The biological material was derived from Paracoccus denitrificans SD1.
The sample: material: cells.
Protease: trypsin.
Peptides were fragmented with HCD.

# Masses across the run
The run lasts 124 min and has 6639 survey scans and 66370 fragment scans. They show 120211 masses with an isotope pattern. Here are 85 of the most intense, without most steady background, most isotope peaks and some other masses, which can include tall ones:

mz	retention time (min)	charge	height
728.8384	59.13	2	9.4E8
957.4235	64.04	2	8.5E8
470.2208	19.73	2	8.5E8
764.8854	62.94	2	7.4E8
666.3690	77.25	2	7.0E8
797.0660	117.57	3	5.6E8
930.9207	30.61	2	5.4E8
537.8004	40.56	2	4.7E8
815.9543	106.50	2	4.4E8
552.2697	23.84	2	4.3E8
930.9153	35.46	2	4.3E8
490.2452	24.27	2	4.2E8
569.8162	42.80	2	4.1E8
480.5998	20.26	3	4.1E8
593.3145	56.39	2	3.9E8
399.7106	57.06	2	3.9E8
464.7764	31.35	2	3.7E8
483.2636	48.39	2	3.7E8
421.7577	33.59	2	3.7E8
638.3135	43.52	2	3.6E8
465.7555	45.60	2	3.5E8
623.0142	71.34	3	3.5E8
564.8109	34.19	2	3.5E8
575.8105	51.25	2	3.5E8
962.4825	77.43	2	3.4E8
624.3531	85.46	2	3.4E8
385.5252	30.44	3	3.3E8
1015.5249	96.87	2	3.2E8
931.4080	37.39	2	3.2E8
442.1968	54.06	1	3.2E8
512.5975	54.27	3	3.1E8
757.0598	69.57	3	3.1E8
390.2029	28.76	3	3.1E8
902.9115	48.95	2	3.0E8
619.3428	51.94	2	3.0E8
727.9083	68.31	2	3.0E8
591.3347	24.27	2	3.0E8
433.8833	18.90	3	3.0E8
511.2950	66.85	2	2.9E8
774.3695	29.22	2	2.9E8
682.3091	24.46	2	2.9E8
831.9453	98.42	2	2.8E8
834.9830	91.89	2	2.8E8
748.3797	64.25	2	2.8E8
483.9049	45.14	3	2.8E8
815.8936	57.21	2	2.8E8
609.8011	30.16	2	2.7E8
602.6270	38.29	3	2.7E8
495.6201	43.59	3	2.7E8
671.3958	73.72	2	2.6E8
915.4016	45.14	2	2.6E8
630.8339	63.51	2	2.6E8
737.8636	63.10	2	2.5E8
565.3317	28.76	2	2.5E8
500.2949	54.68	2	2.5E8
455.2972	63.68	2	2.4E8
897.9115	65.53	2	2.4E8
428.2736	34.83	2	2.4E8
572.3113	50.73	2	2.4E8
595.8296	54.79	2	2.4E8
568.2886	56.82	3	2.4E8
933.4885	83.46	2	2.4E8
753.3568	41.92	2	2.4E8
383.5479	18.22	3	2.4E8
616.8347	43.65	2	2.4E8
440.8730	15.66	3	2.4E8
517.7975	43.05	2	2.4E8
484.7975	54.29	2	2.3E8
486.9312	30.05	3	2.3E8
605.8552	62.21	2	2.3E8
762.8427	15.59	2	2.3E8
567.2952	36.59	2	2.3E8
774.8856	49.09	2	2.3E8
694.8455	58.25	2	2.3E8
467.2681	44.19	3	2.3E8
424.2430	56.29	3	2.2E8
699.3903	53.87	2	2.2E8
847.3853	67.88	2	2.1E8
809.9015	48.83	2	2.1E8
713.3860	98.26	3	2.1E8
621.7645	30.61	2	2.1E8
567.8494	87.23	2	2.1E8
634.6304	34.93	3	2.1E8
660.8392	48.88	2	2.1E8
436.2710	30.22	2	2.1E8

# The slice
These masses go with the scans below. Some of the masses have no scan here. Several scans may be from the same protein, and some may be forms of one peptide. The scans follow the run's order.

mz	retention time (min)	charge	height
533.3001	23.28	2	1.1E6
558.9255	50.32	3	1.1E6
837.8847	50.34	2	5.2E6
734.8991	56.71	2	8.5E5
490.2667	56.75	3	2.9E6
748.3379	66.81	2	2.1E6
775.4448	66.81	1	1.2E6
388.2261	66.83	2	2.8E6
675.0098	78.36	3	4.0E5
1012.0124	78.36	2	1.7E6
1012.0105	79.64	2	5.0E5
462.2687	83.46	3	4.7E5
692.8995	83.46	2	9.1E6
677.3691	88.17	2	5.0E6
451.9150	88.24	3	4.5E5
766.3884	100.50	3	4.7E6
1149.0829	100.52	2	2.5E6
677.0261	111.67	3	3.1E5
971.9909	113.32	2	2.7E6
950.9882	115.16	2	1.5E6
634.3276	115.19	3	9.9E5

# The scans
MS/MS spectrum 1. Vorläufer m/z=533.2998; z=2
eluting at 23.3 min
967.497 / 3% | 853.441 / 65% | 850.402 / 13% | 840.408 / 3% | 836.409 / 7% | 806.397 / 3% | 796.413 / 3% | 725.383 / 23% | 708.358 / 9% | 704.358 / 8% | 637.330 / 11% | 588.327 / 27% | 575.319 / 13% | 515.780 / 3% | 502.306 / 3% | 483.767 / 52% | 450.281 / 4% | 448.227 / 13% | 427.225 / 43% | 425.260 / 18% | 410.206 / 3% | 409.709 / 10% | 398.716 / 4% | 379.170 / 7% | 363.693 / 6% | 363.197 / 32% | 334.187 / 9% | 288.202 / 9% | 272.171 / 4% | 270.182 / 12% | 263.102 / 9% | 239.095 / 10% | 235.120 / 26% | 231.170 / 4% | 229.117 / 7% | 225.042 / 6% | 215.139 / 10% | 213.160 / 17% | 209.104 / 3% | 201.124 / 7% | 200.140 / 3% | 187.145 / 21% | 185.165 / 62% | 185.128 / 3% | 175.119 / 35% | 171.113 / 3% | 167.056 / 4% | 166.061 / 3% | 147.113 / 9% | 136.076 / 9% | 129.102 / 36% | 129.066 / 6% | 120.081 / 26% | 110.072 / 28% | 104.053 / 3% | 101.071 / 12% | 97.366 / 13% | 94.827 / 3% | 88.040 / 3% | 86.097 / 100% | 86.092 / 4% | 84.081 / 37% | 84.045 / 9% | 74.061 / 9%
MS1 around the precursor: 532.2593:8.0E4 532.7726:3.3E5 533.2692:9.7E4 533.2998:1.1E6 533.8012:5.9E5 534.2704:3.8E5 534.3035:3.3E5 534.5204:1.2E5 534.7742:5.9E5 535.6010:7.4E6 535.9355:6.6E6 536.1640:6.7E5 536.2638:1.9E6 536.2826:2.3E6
Fragment ions: 86.097 (imm L/I) | 853.441 (y7) | 185.165 (a2) | 483.767 (y8^2) | 427.225 (y7^2) | 175.119 (y1) | 363.197 (y5^2) | 110.072 (imm H) | 588.327 (y4) | 725.383 (y5) | 425.260 (y3) | 213.160 (b2) | 101.071 (int GA-CO) | 270.182 (b3) | 708.358 (y5-NH3) | 136.076 (imm Y) | 288.202 (y2) | 836.409 (y7-NH3) | 129.066 (int GA) | 398.716 (y6^2) | 171.113 (int LG) | 796.413 (y6) | 209.104 (int AH)
Top candidate: VLGAHYHLR [firm, 99%]

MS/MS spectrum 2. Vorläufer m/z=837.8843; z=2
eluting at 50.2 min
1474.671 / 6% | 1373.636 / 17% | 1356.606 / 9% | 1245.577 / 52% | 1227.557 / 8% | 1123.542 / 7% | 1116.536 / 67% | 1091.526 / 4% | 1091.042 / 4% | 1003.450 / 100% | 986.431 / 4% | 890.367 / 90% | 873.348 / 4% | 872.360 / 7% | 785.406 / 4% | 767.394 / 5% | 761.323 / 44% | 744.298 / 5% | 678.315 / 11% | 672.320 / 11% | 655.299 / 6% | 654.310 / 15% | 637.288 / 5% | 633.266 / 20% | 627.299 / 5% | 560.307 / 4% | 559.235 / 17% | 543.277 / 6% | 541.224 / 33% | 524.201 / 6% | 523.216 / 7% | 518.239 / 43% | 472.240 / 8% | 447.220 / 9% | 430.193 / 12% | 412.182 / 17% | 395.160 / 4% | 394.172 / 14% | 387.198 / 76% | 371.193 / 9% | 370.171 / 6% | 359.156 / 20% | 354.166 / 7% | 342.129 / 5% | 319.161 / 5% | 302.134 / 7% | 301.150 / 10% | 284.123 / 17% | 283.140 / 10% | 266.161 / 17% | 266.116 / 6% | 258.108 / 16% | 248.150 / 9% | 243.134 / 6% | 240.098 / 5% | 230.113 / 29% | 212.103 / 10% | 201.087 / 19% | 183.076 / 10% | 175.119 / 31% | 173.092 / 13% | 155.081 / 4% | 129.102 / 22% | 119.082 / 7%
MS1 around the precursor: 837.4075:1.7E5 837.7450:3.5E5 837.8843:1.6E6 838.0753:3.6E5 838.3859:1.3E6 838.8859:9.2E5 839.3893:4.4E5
Fragment ions: 1003.450 (y8) | 890.367 (y7) | 387.198 (y3) | 1116.536 (y9) | 1245.577 (y10) | 761.323 (y6) | 518.239 (y4) | 541.224 (b5-H2O) | 175.119 (y1) | 230.113 (int TQ) | 633.266 (y5) | 359.156 (int TQE) | 201.087 (b2) | 412.182 (b4-H2O) | 1373.636 (y11) | 559.235 (b5) | 284.123 (b3-H2O) | 258.108 (int QE) | 654.310 (b6-H2O) | 173.092 (a2) | 430.193 (b4) | 678.315 (y11-H2O^2) | 672.320 (b6) | 212.103 (int TQ-H2O) | 301.150 (int ATQ) | 183.076 (b2-H2O) | 283.140 (int ATQ-H2O) | 371.193 (int QEL) | 1356.606 (y11-NH3) | 472.240 (int TQEL) | 1227.557 (y10-H2O) | 872.360 (y7-H2O) | 302.134 (b3) | 370.171 (y3-NH3) | 655.299 (b6-NH3) | 243.134 (int EL) | 1474.671 (y12) | 767.394 (b7-H2O) | 744.298 (y6-NH3) | 240.098 (int QE-H2O) | 785.406 (b7) | 873.348 (y7-NH3) | 986.431 (y8-NH3)
Top candidate: EATQELLEQDMPDR [firm, 99%]

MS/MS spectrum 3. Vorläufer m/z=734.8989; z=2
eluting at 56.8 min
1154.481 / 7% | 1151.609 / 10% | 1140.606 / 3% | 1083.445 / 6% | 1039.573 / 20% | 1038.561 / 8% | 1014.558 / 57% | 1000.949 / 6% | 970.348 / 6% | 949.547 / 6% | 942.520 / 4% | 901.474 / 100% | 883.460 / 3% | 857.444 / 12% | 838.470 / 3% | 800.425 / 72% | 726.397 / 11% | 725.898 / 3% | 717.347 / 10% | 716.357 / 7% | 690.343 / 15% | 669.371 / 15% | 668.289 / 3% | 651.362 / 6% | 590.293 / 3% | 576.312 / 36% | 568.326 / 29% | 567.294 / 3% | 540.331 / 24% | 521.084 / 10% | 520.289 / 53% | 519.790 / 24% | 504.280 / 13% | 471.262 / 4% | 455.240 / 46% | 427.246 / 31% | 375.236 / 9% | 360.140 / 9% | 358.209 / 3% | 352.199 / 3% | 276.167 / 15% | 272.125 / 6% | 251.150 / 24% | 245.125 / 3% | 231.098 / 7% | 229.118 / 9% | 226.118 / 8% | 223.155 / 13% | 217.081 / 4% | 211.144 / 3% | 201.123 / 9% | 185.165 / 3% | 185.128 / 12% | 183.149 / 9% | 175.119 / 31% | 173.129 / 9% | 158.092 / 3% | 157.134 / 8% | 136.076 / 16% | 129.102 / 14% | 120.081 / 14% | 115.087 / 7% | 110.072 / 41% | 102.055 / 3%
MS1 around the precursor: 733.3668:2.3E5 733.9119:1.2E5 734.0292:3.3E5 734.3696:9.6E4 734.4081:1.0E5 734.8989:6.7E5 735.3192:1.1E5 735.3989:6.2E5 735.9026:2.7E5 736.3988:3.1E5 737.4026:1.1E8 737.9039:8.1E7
Fragment ions: 901.474 (y8) | 800.425 (y7) | 1014.558 (y9) | 455.240 (b4) | 110.072 (imm H) | 576.312 (y10^2) | 427.246 (a4) | 175.119 (y1) | 568.326 (b5) | 540.331 (a5) | 251.150 (int LH) | 669.371 (b6) | 276.167 (y2) | 120.081 (imm F) | 223.155 (int LH-CO) | 1151.609 (y10) | 183.149 (int PI-CO) | 231.098 (int ET) | 651.362 (b6-H2O) | 590.293 (y5) | 211.144 (int PI) | 883.460 (y8-H2O) | 725.898 (prec-H2O^2) | 352.199 (int HIT) | 158.092 (y1-NH3) | 102.055 (imm E)
Top candidate: FGLHITPIGQETR [firm, 99%]

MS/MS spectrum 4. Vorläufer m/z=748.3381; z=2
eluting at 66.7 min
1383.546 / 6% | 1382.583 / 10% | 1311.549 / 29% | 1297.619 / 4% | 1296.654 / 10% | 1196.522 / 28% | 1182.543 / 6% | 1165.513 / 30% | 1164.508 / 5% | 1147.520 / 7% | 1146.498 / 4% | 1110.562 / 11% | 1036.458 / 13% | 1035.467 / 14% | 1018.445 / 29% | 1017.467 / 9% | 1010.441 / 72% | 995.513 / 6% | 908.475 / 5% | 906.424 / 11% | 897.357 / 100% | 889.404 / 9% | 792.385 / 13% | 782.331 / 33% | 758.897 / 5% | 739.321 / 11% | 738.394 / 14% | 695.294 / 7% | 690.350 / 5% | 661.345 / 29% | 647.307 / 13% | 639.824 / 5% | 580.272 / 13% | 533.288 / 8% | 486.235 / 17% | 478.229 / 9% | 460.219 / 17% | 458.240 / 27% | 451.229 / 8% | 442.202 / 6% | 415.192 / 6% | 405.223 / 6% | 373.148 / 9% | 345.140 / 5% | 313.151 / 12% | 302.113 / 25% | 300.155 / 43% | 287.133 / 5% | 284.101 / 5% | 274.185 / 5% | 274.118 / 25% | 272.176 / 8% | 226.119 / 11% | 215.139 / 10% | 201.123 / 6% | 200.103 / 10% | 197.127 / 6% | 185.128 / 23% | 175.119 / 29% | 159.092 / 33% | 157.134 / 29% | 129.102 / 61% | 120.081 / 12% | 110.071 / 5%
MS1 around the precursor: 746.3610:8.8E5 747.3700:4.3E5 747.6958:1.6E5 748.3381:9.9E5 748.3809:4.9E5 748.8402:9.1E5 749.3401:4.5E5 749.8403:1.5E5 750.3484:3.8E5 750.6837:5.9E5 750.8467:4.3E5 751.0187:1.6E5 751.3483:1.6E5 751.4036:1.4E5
Fragment ions: 897.357 (y7) | 1010.441 (y8) | 300.155 (b3) | 782.331 (y6) | 159.092 (imm W) | 175.119 (y1) | 157.134 (a2) | 1311.549 (y10) | 1196.522 (y9) | 458.240 (a4) | 302.113 (int DW) | 274.118 (int DW-CO) | 185.128 (b2) | 486.235 (b4) | 580.272 (y4) | 120.081 (imm F) | 1382.583 (y11) | 373.148 (int ADW) | 451.229 (y3) | 695.294 (y5) | 287.133 (y2-NH3)
Top candidate: LADWIDSDEFER [firm, 99%]

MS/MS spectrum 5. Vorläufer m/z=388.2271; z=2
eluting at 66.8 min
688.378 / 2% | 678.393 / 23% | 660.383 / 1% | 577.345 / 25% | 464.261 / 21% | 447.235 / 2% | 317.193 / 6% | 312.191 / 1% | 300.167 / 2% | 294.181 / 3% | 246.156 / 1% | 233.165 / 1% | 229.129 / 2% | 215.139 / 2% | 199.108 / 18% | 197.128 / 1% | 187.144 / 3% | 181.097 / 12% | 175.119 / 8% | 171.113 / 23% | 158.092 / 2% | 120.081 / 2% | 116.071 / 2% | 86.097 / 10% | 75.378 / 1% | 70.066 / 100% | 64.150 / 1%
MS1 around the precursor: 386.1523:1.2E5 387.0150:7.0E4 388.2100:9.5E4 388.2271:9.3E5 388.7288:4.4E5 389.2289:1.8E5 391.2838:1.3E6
Fragment ions: 70.066 (imm P) | 464.261 (y4) | 86.097 (imm L/I) | 175.119 (y1) | 187.144 (a2) | 294.181 (b3-H2O) | 229.129 (y2-NH3) | 120.081 (imm F) | 158.092 (y1-NH3) | 447.235 (y4-NH3) | 215.139 (b2) | 246.156 (y2) | 312.191 (b3) | 197.128 (b2-H2O)
Top candidate: TLPAFAR [good, 85%]; else TLPFAAR [speculative, 10%]

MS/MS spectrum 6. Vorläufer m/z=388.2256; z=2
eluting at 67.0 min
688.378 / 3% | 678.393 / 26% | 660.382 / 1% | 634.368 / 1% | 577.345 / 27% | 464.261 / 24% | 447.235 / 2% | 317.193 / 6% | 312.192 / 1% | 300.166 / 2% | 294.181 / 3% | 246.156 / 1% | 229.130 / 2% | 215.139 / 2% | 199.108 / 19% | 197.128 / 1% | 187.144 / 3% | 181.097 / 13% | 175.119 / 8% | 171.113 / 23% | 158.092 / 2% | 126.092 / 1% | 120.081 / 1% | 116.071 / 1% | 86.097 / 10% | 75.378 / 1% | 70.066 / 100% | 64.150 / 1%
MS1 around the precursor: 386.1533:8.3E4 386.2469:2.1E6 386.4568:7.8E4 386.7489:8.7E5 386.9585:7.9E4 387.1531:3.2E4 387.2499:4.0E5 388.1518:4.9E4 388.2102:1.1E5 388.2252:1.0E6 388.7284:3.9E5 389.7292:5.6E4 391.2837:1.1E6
Same precursor as scan 5 and at about the same time. The peaks in common include scan 5's b2, b3, y1, y2 and y4.
Fragment ions: 70.066 (imm P) | 464.261 (y4) | 86.097 (imm L/I) | 175.119 (y1) | 294.181 (b3-H2O) | 187.144 (a2) | 229.130 (y2-NH3) | 447.235 (y4-NH3) | 215.139 (b2) | 158.092 (y1-NH3) | 246.156 (y2) | 120.081 (imm F) | 312.192 (b3) | 197.128 (b2-H2O)
Top candidate: TLPAFAR [good, 85%]; else TLPFAAR [speculative, 10%]

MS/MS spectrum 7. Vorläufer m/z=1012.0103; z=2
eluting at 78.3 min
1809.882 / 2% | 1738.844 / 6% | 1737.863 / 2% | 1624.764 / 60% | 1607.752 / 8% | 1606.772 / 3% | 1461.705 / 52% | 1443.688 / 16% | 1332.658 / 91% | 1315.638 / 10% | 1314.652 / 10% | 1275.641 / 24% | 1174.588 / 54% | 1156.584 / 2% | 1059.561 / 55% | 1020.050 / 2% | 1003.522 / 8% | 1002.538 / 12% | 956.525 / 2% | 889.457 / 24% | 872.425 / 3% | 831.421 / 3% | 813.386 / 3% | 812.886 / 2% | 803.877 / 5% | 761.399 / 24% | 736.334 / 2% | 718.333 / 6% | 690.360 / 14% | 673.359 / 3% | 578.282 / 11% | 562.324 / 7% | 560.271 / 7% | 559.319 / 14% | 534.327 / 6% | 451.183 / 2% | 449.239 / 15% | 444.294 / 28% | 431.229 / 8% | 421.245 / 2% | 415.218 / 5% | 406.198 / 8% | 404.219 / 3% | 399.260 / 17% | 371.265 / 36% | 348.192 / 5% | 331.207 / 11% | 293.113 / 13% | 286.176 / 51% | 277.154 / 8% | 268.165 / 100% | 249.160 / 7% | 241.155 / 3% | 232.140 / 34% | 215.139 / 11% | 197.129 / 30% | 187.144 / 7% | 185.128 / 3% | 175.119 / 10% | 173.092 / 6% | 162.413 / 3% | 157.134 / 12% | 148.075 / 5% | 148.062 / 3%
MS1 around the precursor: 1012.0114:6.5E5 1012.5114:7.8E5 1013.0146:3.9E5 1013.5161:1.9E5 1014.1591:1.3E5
Fragment ions: 268.165 (b3-H2O) | 1332.658 (y13) | 1624.764 (y15) | 1059.561 (y10) | 1174.588 (y11) | 1461.705 (y14) | 286.176 (b3) | 371.265 (a4) | 232.140 (y2) | 197.129 (b2-H2O) | 444.294 (y4) | 761.399 (y7) | 1275.641 (y12) | 889.457 (y8) | 399.260 (b4) | 1443.688 (y14-H2O) | 449.239 (int TAIY) | 559.319 (y5) | 690.360 (y6) | 293.113 (int YE) | 1002.538 (y9) | 157.134 (int AI-CO) | 331.207 (y3) | 215.139 (b2) | 1314.652 (y13-H2O) | 175.119 (y1) | 277.154 (int IY) | 406.198 (int IYE) | 187.144 (a2) | 562.324 (b5) | 249.160 (int IY-CO) | 173.092 (int TA) | 534.327 (a5) | 803.877 (y15-H2O^2) | 348.192 (int AIY) | 872.425 (y8-NH3) | 813.386 (y15^2 M+1) | 185.128 (int AI) | 673.359 (b6-H2O) | 831.421 (b8-H2O) | 1156.584 (y11-H2O) | 812.886 (y15^2) | 451.183 (int YEGT) | 1737.863 (y16)
Top candidate: ITAIYEGTN[Deamidated]GIQAMDLVGR [firm, 99%]

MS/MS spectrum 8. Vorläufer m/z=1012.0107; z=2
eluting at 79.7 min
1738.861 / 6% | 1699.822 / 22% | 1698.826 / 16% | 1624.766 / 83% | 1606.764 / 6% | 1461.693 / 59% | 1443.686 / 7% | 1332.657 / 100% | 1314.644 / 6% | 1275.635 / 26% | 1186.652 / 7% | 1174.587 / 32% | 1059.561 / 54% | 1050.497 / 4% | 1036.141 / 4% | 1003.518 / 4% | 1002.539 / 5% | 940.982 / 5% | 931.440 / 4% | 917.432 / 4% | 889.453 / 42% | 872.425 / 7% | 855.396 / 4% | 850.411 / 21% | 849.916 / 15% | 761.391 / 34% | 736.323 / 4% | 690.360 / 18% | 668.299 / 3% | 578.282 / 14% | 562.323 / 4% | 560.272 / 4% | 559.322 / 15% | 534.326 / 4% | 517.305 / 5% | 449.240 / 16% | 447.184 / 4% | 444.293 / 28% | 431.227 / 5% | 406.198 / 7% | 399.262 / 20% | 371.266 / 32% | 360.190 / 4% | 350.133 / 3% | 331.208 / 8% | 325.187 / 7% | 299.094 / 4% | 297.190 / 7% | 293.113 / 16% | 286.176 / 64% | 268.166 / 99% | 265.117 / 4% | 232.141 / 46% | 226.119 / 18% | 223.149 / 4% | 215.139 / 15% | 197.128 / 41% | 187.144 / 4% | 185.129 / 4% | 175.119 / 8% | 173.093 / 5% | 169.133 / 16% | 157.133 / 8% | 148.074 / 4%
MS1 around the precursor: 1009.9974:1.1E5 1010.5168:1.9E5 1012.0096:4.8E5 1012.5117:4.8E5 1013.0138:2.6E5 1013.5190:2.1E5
The same precursor as scan 7. The peaks in common include that scan's y8, y9, y10, y11, y12, y13, y14 and y15.
Fragment ions: 1332.657 (y13) | 268.166 (b3-H2O) | 1624.766 (y15) | 286.176 (b3) | 1461.693 (y14) | 1059.561 (y10) | 232.141 (y2) | 889.453 (y8) | 197.128 (b2-H2O) | 761.391 (y7) | 1174.587 (y11) | 371.266 (a4) | 444.293 (y4) | 1275.635 (y12) | 399.262 (b4) | 690.360 (y6) | 293.113 (int YE) | 449.240 (int TAIY) | 215.139 (b2) | 559.322 (y5) | 331.208 (y3) | 157.133 (int AI-CO) | 175.119 (y1) | 1443.686 (y14-H2O) | 872.425 (y8-NH3) | 406.198 (int IYE) | 1606.764 (y15-H2O) | 1314.644 (y13-H2O) | 1002.539 (y9) | 173.093 (int TA) | 187.144 (a2) | 265.117 (int YE-CO) | 534.326 (a5) | 562.323 (b5) | 185.129 (int AI) | 350.133 (int YEG)
Top candidate: ITAIYEGTN[Deamidated]GIQAMDLVGR [firm, 99%]

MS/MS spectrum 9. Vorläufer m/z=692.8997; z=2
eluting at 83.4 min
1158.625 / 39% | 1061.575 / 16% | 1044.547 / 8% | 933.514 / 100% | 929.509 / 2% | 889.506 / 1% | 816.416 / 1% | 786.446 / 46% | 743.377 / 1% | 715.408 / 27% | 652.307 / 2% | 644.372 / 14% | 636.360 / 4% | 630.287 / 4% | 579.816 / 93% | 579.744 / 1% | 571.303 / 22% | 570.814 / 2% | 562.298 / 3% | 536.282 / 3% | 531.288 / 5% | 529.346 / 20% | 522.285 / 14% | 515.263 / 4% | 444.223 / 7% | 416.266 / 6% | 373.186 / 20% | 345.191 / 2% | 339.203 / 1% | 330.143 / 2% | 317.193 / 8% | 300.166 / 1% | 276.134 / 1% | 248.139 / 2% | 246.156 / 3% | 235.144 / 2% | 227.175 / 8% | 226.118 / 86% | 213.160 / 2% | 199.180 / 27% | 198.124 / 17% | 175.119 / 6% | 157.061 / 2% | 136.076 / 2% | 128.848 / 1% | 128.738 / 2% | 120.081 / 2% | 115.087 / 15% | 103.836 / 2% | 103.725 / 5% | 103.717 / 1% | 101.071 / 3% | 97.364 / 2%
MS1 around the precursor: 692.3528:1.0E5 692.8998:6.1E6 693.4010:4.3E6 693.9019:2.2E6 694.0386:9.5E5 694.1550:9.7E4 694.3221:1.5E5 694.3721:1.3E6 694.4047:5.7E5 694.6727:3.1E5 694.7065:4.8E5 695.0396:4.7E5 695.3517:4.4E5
Fragment ions: 933.514 (y9) | 579.816 (y11^2) | 226.118 (int PQ) | 786.446 (y8) | 1158.625 (y11) | 715.408 (y7) | 199.180 (a2) | 571.303 (y11-NH3^2) | 529.346 (y5) | 373.186 (int PQF) | 198.124 (int PQ-CO) | 1061.575 (y10) | 644.372 (y6) | 522.285 (y10-H2O^2) | 317.193 (y3) | 227.175 (b2) | 1044.547 (y10-NH3) | 444.223 (int PQFA) | 175.119 (y1) | 416.266 (y4) | 531.288 (y10^2) | 630.287 (int PQFAAD) | 515.263 (int PQFAA) | 636.360 (y12^2) | 246.156 (y2) | 101.071 (imm Q) | 248.139 (int QF-CO) | 570.814 (y11-H2O^2) | 120.081 (imm F) | 213.160 (int LV) | 339.203 (int LPQ) | 276.134 (int QF) | 300.166 (y3-NH3)
Top candidate: ILPQFAADLVAAR [firm, 99%]

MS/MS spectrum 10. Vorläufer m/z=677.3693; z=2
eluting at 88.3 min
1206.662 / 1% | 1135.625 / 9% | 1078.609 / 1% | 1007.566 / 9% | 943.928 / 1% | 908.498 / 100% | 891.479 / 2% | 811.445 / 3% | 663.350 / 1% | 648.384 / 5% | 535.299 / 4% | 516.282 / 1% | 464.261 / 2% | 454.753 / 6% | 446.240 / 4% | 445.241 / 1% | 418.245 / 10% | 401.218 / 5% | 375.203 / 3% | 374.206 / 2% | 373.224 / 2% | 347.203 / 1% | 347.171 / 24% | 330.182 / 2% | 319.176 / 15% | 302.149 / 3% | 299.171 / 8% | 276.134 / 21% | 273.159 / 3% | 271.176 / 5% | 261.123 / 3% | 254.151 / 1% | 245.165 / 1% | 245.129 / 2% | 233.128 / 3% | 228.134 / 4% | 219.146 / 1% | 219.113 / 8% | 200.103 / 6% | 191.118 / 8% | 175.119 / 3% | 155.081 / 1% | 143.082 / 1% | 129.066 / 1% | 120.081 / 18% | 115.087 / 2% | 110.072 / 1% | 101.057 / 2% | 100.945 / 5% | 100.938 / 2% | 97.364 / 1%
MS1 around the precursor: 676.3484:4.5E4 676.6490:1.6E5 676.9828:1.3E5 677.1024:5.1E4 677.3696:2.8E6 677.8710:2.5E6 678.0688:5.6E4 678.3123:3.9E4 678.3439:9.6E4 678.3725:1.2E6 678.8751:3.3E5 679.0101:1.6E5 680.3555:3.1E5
Fragment ions: 908.498 (y8) | 347.171 (b4) | 276.134 (b3) | 120.081 (imm F) | 319.176 (a4) | 418.245 (a5) | 1007.566 (y9) | 1135.625 (y11) | 219.113 (b2) | 299.171 (int AGAV) | 191.118 (a2) | 454.753 (y8^2) | 200.103 (int AGA) | 648.384 (y6) | 535.299 (y5) | 446.240 (b5) | 228.134 (int GAV) | 261.123 (int PY) | 175.119 (y1) | 811.445 (y7) | 233.128 (int PY-CO) | 115.087 (int AA-CO) | 464.261 (y4) | 374.206 (int PYL) | 891.479 (y8-NH3) | 445.241 (int PYLA) | 143.082 (int AA) | 516.282 (int PYLAA) | 129.066 (int AG) | 1078.609 (y10) | 1206.662 (y12) | 663.350 (int PYLAAF)
Top candidate: FAGAVPYLAAFAR [firm, 99%]

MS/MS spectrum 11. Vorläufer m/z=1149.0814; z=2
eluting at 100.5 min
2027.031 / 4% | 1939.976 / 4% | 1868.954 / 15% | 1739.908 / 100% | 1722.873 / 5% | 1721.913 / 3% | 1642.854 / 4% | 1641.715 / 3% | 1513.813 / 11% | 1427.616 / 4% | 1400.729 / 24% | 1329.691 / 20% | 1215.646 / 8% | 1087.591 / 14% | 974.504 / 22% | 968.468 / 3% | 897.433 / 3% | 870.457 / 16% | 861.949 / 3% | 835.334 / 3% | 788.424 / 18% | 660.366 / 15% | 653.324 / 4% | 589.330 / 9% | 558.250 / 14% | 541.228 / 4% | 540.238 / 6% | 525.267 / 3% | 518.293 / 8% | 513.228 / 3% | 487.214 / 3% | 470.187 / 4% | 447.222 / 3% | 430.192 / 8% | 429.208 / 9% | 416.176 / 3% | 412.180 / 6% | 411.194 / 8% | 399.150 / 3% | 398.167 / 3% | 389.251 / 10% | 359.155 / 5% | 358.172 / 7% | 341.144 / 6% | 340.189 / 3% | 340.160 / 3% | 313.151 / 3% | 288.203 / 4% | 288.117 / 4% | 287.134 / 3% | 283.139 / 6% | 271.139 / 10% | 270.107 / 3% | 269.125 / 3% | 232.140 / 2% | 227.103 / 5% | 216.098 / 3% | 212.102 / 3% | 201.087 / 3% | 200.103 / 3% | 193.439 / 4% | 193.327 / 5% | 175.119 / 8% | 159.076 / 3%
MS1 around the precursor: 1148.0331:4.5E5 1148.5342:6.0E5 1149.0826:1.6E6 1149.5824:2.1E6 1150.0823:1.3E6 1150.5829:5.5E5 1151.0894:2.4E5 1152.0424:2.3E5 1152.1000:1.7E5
Fragment ions: 1739.908 (y15) | 1400.729 (y12) | 974.504 (y8) | 1329.691 (y11) | 788.424 (y7) | 870.457 (y15^2) | 1868.954 (y16) | 660.366 (y6) | 558.250 (b6) | 1087.591 (y9) | 1513.813 (y13) | 271.139 (b3) | 389.251 (y3) | 589.330 (y5) | 429.208 (b5) | 518.293 (y4) | 1215.646 (y10) | 175.119 (y1) | 358.172 (b4) | 540.238 (b6-H2O) | 341.144 (b4-NH3) | 412.180 (b5-NH3) | 227.103 (int EP) | 1722.873 (y15-NH3) | 288.203 (y2) | 288.117 (int SAE) | 1939.976 (y17) | 541.228 (b6-NH3) | 1642.854 (y14) | 2027.031 (y18) | 653.324 (int PELANQ) | 200.103 (int AQ) | 201.087 (int AE) | 416.176 (int QSAE) | 897.433 (b9) | 340.160 (b4-H2O) | 968.468 (b10) | 216.098 (int QS) | 269.125 (int AQS-H2O) | 525.267 (int PELAN) | 270.107 (int SAE-H2O) | 340.189 (int PEL) | 287.134 (int AQS) | 159.076 (int SA) | 861.949 (y15-NH3^2)
Top candidate: AAQSAEPELANQLWQAAETLR [firm, 99%]

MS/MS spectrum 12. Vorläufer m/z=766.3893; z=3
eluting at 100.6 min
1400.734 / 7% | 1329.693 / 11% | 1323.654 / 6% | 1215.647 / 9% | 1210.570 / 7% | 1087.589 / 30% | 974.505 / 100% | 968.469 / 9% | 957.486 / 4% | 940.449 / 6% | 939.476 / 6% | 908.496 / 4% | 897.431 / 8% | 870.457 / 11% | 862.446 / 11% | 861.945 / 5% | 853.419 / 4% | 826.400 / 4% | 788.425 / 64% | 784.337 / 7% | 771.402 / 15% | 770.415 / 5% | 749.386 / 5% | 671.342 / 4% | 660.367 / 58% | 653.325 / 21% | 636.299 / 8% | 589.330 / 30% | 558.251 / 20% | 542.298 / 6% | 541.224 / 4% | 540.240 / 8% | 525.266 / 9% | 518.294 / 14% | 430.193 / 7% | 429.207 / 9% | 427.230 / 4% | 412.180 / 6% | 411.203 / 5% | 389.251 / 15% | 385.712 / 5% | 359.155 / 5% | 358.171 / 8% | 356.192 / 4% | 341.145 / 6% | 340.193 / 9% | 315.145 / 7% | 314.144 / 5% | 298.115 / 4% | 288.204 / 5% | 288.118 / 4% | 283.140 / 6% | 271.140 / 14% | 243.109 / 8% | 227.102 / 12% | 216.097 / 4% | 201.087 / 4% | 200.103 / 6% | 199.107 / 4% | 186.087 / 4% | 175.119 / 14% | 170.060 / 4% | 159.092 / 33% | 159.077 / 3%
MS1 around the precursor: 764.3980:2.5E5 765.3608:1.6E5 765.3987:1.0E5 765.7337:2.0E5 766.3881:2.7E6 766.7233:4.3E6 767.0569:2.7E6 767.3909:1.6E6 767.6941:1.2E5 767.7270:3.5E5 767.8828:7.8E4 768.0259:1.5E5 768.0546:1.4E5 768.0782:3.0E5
The same neutral mass as scan 11, at another charge and at about the same time. Recurring here: scan 11's y6, y7, y8, y9, y10, y11, y12 and y15^2.
Fragment ions: 974.505 (y8) | 788.425 (y7) | 660.367 (y6) | 159.092 (imm W) | 589.330 (y5) | 1087.589 (y9) | 653.325 (int PELANQ) | 558.251 (b6) | 389.251 (y3) | 771.402 (y7-NH3) | 518.294 (y4) | 175.119 (y1) | 271.140 (b3) | 227.102 (int EP) | 1329.693 (y11) | 870.457 (y15^2) | 525.266 (int PELAN) | 1215.647 (y10) | 429.207 (b5) | 968.469 (b10) | 243.109 (int NQ) | 358.171 (b4) | 540.240 (b6-H2O) | 897.431 (b9) | 1210.570 (b12) | 1400.734 (y12) | 315.145 (int WQ) | 200.103 (int AQ) | 341.145 (b4-NH3) | 412.180 (b5-NH3) | 1323.654 (b13) | 385.712 (y7-H2O^2) | 411.203 (b5-H2O) | 314.144 (int ANQ) | 861.945 (y15-NH3^2) | 770.415 (y7-H2O) | 288.204 (y2) | 541.224 (b6-NH3) | 201.087 (int AE) | 356.192 (int NQL) | 427.230 (int LANQ) | 216.097 (int QS) | 288.118 (int SAE) | 957.486 (y8-NH3) | 199.107 (int EP-CO) | 186.087 (int AN) | 159.077 (int SA)
Top candidate: AAQSAEPELANQLWQAAETLR [firm, 99%]

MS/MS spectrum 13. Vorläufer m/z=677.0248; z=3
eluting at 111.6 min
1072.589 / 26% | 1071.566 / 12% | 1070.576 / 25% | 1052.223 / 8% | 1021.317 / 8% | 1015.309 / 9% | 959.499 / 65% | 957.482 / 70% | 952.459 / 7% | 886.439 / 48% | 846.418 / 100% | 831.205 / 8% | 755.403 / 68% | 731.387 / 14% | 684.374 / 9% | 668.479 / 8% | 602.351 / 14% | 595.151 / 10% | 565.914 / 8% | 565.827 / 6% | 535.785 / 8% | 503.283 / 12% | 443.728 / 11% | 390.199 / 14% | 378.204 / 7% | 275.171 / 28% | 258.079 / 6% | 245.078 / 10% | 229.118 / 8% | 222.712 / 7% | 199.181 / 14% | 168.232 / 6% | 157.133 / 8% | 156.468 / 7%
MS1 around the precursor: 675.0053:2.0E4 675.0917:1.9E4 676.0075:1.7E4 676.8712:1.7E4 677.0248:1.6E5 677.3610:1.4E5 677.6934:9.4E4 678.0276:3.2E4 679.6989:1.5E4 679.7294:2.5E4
Fragment ions: 846.418 (y8) | 957.482 (b11) | 755.403 (b9) | 959.499 (y9) | 886.439 (b10) | 275.171 (y3) | 1072.589 (y10) | 1070.576 (b12) | 731.387 (y7) | 390.199 (y4) | 602.351 (y6) | 503.283 (y5) | 443.728 (b10^2) | 245.078 (int DE) | 684.374 (b8) | 535.785 (b12^2) | 229.118 (int LD) | 378.204 (b9^2)
Top candidate: KLADGGAAAMALLDEVLDGAK [firm, 99%]

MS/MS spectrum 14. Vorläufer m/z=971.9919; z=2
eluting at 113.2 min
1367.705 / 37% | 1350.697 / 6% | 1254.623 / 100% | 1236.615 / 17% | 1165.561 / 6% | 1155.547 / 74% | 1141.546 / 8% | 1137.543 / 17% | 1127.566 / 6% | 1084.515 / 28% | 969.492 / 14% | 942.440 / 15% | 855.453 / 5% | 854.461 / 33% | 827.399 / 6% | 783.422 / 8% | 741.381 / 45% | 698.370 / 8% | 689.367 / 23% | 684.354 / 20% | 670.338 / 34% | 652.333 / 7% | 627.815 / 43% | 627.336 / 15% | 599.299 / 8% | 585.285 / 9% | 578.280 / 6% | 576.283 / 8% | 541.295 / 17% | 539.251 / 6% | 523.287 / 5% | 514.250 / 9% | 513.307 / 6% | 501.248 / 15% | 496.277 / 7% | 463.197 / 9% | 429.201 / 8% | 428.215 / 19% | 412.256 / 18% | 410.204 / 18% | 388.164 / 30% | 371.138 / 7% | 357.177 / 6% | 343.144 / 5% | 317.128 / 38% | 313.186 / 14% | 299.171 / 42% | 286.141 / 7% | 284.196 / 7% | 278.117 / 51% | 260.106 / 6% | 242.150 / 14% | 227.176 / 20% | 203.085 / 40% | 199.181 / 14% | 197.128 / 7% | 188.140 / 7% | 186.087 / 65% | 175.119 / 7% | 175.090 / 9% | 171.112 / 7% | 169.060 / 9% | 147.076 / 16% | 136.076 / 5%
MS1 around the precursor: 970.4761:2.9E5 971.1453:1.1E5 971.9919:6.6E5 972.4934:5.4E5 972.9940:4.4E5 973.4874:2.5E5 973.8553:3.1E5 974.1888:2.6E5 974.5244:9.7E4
Fragment ions: 1254.623 (b13) | 1155.547 (b12) | 186.087 (int GQ) | 278.117 (y3) | 741.381 (b8) | 299.171 (int LGQ) | 203.085 (int MA) | 317.128 (int GQM) | 1367.705 (b14) | 670.338 (b7) | 854.461 (b9) | 388.164 (y4-H2O) | 1084.515 (b11) | 689.367 (y7) | 227.176 (int LL) | 428.215 (b5) | 412.256 (int LLGQ) | 410.204 (b5-H2O) | 1236.615 (b13-H2O) | 541.295 (b6) | 1137.543 (b12-H2O) | 147.076 (y2) | 199.181 (int LL-CO) | 313.186 (b4) | 969.492 (b10) | 242.150 (b3) | 463.197 (y5) | 175.090 (int MA-CO) | 576.283 (y6) | 429.201 (int ADLE) | 171.112 (int GL) | 284.196 (int AVL) | 652.333 (b7-H2O) | 286.141 (int DAV) | 260.106 (y3-H2O) | 357.177 (int GLAD) | 513.307 (a6) | 523.287 (b6-H2O)
Top candidate: AGLADLEALDDAVLLGQMAG [firm, 99%]

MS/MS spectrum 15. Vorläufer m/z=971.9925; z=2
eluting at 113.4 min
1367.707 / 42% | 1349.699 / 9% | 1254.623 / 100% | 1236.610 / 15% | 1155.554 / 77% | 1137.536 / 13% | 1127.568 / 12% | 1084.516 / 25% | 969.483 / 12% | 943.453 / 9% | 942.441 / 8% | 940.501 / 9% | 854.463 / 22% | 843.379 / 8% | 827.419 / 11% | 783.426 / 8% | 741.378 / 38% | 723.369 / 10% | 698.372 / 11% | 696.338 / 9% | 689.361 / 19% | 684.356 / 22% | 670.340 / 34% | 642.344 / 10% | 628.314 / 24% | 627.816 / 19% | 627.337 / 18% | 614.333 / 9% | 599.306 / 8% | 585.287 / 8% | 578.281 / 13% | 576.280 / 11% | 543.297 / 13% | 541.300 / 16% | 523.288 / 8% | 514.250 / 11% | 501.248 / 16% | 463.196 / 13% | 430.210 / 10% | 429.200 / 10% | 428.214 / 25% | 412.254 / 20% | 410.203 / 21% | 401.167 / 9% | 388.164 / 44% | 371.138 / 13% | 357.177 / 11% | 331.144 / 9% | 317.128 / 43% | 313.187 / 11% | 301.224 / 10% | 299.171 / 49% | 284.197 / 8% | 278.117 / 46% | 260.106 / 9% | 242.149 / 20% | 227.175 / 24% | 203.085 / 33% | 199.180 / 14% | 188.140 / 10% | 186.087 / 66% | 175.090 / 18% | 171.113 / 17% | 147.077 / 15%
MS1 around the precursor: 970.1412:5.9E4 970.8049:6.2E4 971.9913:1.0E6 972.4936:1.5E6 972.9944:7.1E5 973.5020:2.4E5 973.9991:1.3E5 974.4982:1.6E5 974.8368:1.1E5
The same precursor as scan 14 and at about the same time. Shared peaks include that scan's b12, b13, b14, y2, y3, y5, y6 and y7.
Fragment ions: 1254.623 (b13) | 1155.554 (b12) | 186.087 (int GQ) | 299.171 (int LGQ) | 278.117 (y3) | 388.164 (y4-H2O) | 317.128 (int GQM) | 1367.707 (b14) | 741.378 (b8) | 670.340 (b7) | 203.085 (int MA) | 1084.516 (b11) | 428.214 (b5) | 227.175 (int LL) | 854.463 (b9) | 410.203 (b5-H2O) | 412.254 (int LLGQ) | 242.149 (b3) | 689.361 (y7) | 175.090 (int MA-CO) | 171.113 (int GL) | 541.300 (b6) | 147.077 (y2) | 1236.610 (b13-H2O) | 199.180 (int LL-CO) | 463.196 (y5) | 1137.536 (b12-H2O) | 969.483 (b10) | 576.280 (y6) | 357.177 (int GLAD) | 313.187 (b4) | 429.200 (int ADLE) | 723.369 (b8-H2O) | 642.344 (a7) | 430.210 (int LGQM) | 260.106 (y3-H2O) | 1349.699 (b14-H2O) | 331.144 (int QMA) | 401.167 (int DDAV) | 284.197 (int AVL) | 523.288 (b6-H2O)
Top candidate: AGLADLEALDDAVLLGQMAG [firm, 99%]

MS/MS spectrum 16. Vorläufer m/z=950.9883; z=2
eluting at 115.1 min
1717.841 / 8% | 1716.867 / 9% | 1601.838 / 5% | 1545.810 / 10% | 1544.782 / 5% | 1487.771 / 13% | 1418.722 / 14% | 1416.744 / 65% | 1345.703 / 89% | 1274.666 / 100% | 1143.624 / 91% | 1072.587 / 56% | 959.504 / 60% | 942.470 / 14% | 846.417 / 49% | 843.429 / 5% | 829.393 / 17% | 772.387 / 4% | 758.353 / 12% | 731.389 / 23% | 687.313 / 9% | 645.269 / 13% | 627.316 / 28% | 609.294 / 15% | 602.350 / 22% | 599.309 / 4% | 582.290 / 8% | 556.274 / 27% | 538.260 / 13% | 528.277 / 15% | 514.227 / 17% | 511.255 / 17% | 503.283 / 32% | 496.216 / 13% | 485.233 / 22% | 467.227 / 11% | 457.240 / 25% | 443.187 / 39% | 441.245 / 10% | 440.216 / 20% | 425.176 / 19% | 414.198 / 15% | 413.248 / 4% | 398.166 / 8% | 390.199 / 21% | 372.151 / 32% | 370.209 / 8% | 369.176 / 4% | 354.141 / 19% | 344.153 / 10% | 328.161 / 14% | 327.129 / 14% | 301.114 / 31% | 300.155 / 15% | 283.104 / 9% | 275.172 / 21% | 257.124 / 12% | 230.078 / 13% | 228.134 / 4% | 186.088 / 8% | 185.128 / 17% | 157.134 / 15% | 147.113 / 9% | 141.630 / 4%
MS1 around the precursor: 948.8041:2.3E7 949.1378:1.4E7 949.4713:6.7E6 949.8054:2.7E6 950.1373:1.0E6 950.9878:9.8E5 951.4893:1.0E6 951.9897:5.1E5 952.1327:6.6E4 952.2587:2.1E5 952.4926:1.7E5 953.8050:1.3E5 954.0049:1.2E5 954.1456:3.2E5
Compared with scan 13, this peptide measures about 128.09 Da lighter. Recurring here: that scan's y3, y4, y5, y6, y7, y8, y9 and y10. Shifted by that mass: scan 13's b8 to 556.274 (b7 here), b9 to 627.316 (b8 here), b10 to 758.353 (b9 here), b11 to 829.393 (b10 here), b12 to 942.470 (b11 here).
Fragment ions: 1274.666 (y12) | 1143.624 (y11) | 1345.703 (y13) | 1416.744 (y14) | 959.504 (y9) | 1072.587 (y10) | 846.417 (y8) | 503.283 (y5) | 301.114 (int ADGG) | 627.316 (b8) | 556.274 (b7) | 457.240 (a6) | 731.389 (y7) | 485.233 (b6) | 602.350 (y6) | 390.199 (y4) | 275.172 (y3) | 185.128 (b2) | 829.393 (b10) | 157.134 (a2) | 300.155 (b3) | 528.277 (a7) | 609.294 (b8-H2O) | 414.198 (b5) | 942.470 (b11) | 230.078 (int DGG) | 1487.771 (y15) | 538.260 (b7-H2O) | 257.124 (int GGAA) | 758.353 (b9) | 467.227 (b6-H2O) | 147.113 (y1) | 186.088 (int GGA) | 1544.782 (y16) | 1601.838 (y17)
Top candidate: LADGGAAAMALLDEVLDGAK [firm, 99%]

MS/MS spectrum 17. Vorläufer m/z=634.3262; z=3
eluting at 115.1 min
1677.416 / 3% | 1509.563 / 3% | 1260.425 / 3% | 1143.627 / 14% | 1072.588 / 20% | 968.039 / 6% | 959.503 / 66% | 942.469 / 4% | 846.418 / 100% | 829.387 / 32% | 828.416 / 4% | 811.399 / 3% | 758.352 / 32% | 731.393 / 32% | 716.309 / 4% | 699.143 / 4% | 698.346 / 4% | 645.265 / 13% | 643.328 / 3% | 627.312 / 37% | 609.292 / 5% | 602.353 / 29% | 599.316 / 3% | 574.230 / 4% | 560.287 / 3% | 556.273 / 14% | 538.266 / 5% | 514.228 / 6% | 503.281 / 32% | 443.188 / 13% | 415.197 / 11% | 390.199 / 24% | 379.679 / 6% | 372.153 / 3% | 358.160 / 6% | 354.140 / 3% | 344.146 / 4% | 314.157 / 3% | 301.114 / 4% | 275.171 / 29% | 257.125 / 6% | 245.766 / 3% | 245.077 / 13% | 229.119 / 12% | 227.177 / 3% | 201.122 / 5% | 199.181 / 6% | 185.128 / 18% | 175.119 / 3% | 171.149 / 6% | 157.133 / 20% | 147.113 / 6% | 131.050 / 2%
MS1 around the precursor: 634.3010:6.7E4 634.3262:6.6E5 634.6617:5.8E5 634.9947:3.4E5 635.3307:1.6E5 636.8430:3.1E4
The same neutral mass as scan 16, in a different charge state and at about the same time. Recurring here: scan 16's y4, y5, y6, y7, y8, y9, y10 and y11.
Fragment ions: 846.418 (y8) | 959.503 (y9) | 627.312 (b8) | 503.281 (y5) | 731.393 (y7) | 758.352 (b9) | 829.387 (b10) | 275.171 (y3) | 602.353 (y6) | 390.199 (y4) | 157.133 (a2) | 1072.588 (y10) | 185.128 (b2) | 1143.627 (y11) | 556.273 (b7) | 245.077 (int DE) | 229.119 (int LD) | 415.197 (y8-NH3^2) | 257.125 (int GGAA) | 199.181 (int LL-CO) | 358.160 (int LDE) | 147.113 (y1) | 538.266 (b7-H2O) | 201.122 (y2-NH3) | 609.292 (b8-H2O) | 828.416 (y8-H2O) | 942.469 (b11) | 301.114 (int ADGG) | 344.146 (int DEV) | 599.316 (a8) | 227.177 (int LL)
Top candidate: LADGGAAAMALLDEVLDGAK [firm, 99%]

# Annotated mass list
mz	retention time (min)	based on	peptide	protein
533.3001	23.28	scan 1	VLGAHYHLR	3-methylmercaptopropionyl-CoA dehydrogenase (A1AZ54)
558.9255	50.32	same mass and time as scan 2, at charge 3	EATQELLEQDMPDR	3-methylmercaptopropionyl-CoA dehydrogenase (A1AZ54)
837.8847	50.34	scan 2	EATQELLEQDMPDR	3-methylmercaptopropionyl-CoA dehydrogenase (A1AZ54)
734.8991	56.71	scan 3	FGLHITPIGQETR	Transcriptional regulator, MarR family (A1AYF9)
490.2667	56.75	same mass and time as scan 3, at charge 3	FGLHITPIGQETR	Transcriptional regulator, MarR family (A1AYF9)
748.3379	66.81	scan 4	LADWIDSDEFER	Transcriptional regulator, MarR family (A1AYF9)
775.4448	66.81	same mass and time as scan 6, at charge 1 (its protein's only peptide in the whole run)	TLPAFAR	beta-lactamase (A0A533IF58) (rests on one peptide)
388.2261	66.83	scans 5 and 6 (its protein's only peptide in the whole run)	TLPAFAR	beta-lactamase (A0A533IF58) (rests on one peptide)
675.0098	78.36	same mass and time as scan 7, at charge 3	ITAIYEGTN[Deamidated]GIQAMDLVGR	3-methylmercaptopropionyl-CoA dehydrogenase (A1AZ54)
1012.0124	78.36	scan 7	ITAIYEGTN[Deamidated]GIQAMDLVGR	3-methylmercaptopropionyl-CoA dehydrogenase (A1AZ54)
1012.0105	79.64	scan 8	ITAIYEGTN[Deamidated]GIQAMDLVGR	3-methylmercaptopropionyl-CoA dehydrogenase (A1AZ54)
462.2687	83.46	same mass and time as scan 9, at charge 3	ILPQFAADLVAAR	3-methylmercaptopropionyl-CoA dehydrogenase (A1AZ54)
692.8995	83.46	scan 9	ILPQFAADLVAAR	3-methylmercaptopropionyl-CoA dehydrogenase (A1AZ54)
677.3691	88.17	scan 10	FAGAVPYLAAFAR	3-methylmercaptopropionyl-CoA dehydrogenase (A1AZ54)
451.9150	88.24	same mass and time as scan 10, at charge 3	FAGAVPYLAAFAR	3-methylmercaptopropionyl-CoA dehydrogenase (A1AZ54)
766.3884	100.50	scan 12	AAQSAEPELANQLWQAAETLR	3-methylmercaptopropionyl-CoA dehydrogenase (A1AZ54)
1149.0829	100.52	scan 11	AAQSAEPELANQLWQAAETLR	3-methylmercaptopropionyl-CoA dehydrogenase (A1AZ54)
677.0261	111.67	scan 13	KLADGGAAAMALLDEVLDGAK	3-methylmercaptopropionyl-CoA dehydrogenase (A1AZ54)
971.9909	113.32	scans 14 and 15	AGLADLEALDDAVLLGQMAG	3-methylmercaptopropionyl-CoA dehydrogenase (A1AZ54)
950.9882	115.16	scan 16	LADGGAAAMALLDEVLDGAK	3-methylmercaptopropionyl-CoA dehydrogenase (A1AZ54)
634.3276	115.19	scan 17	LADGGAAAMALLDEVLDGAK	3-methylmercaptopropionyl-CoA dehydrogenase (A1AZ54)

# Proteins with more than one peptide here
- Scans 1, 2, 7, 8, 9, 10, 11, 12, 13, 14, 15, 16 and 17: 9 peptides of 3-methylmercaptopropionyl-CoA dehydrogenase (Pden_0434, A1AZ54). These scans cover residues 417-513 and 531-563 of its 563 residues.
- Scans 3 and 4: 2 peptides of Transcriptional regulator, MarR family (Pden_0187, A1AYF9). These scans cover residues 97-109 and 142-153 of its 167 residues.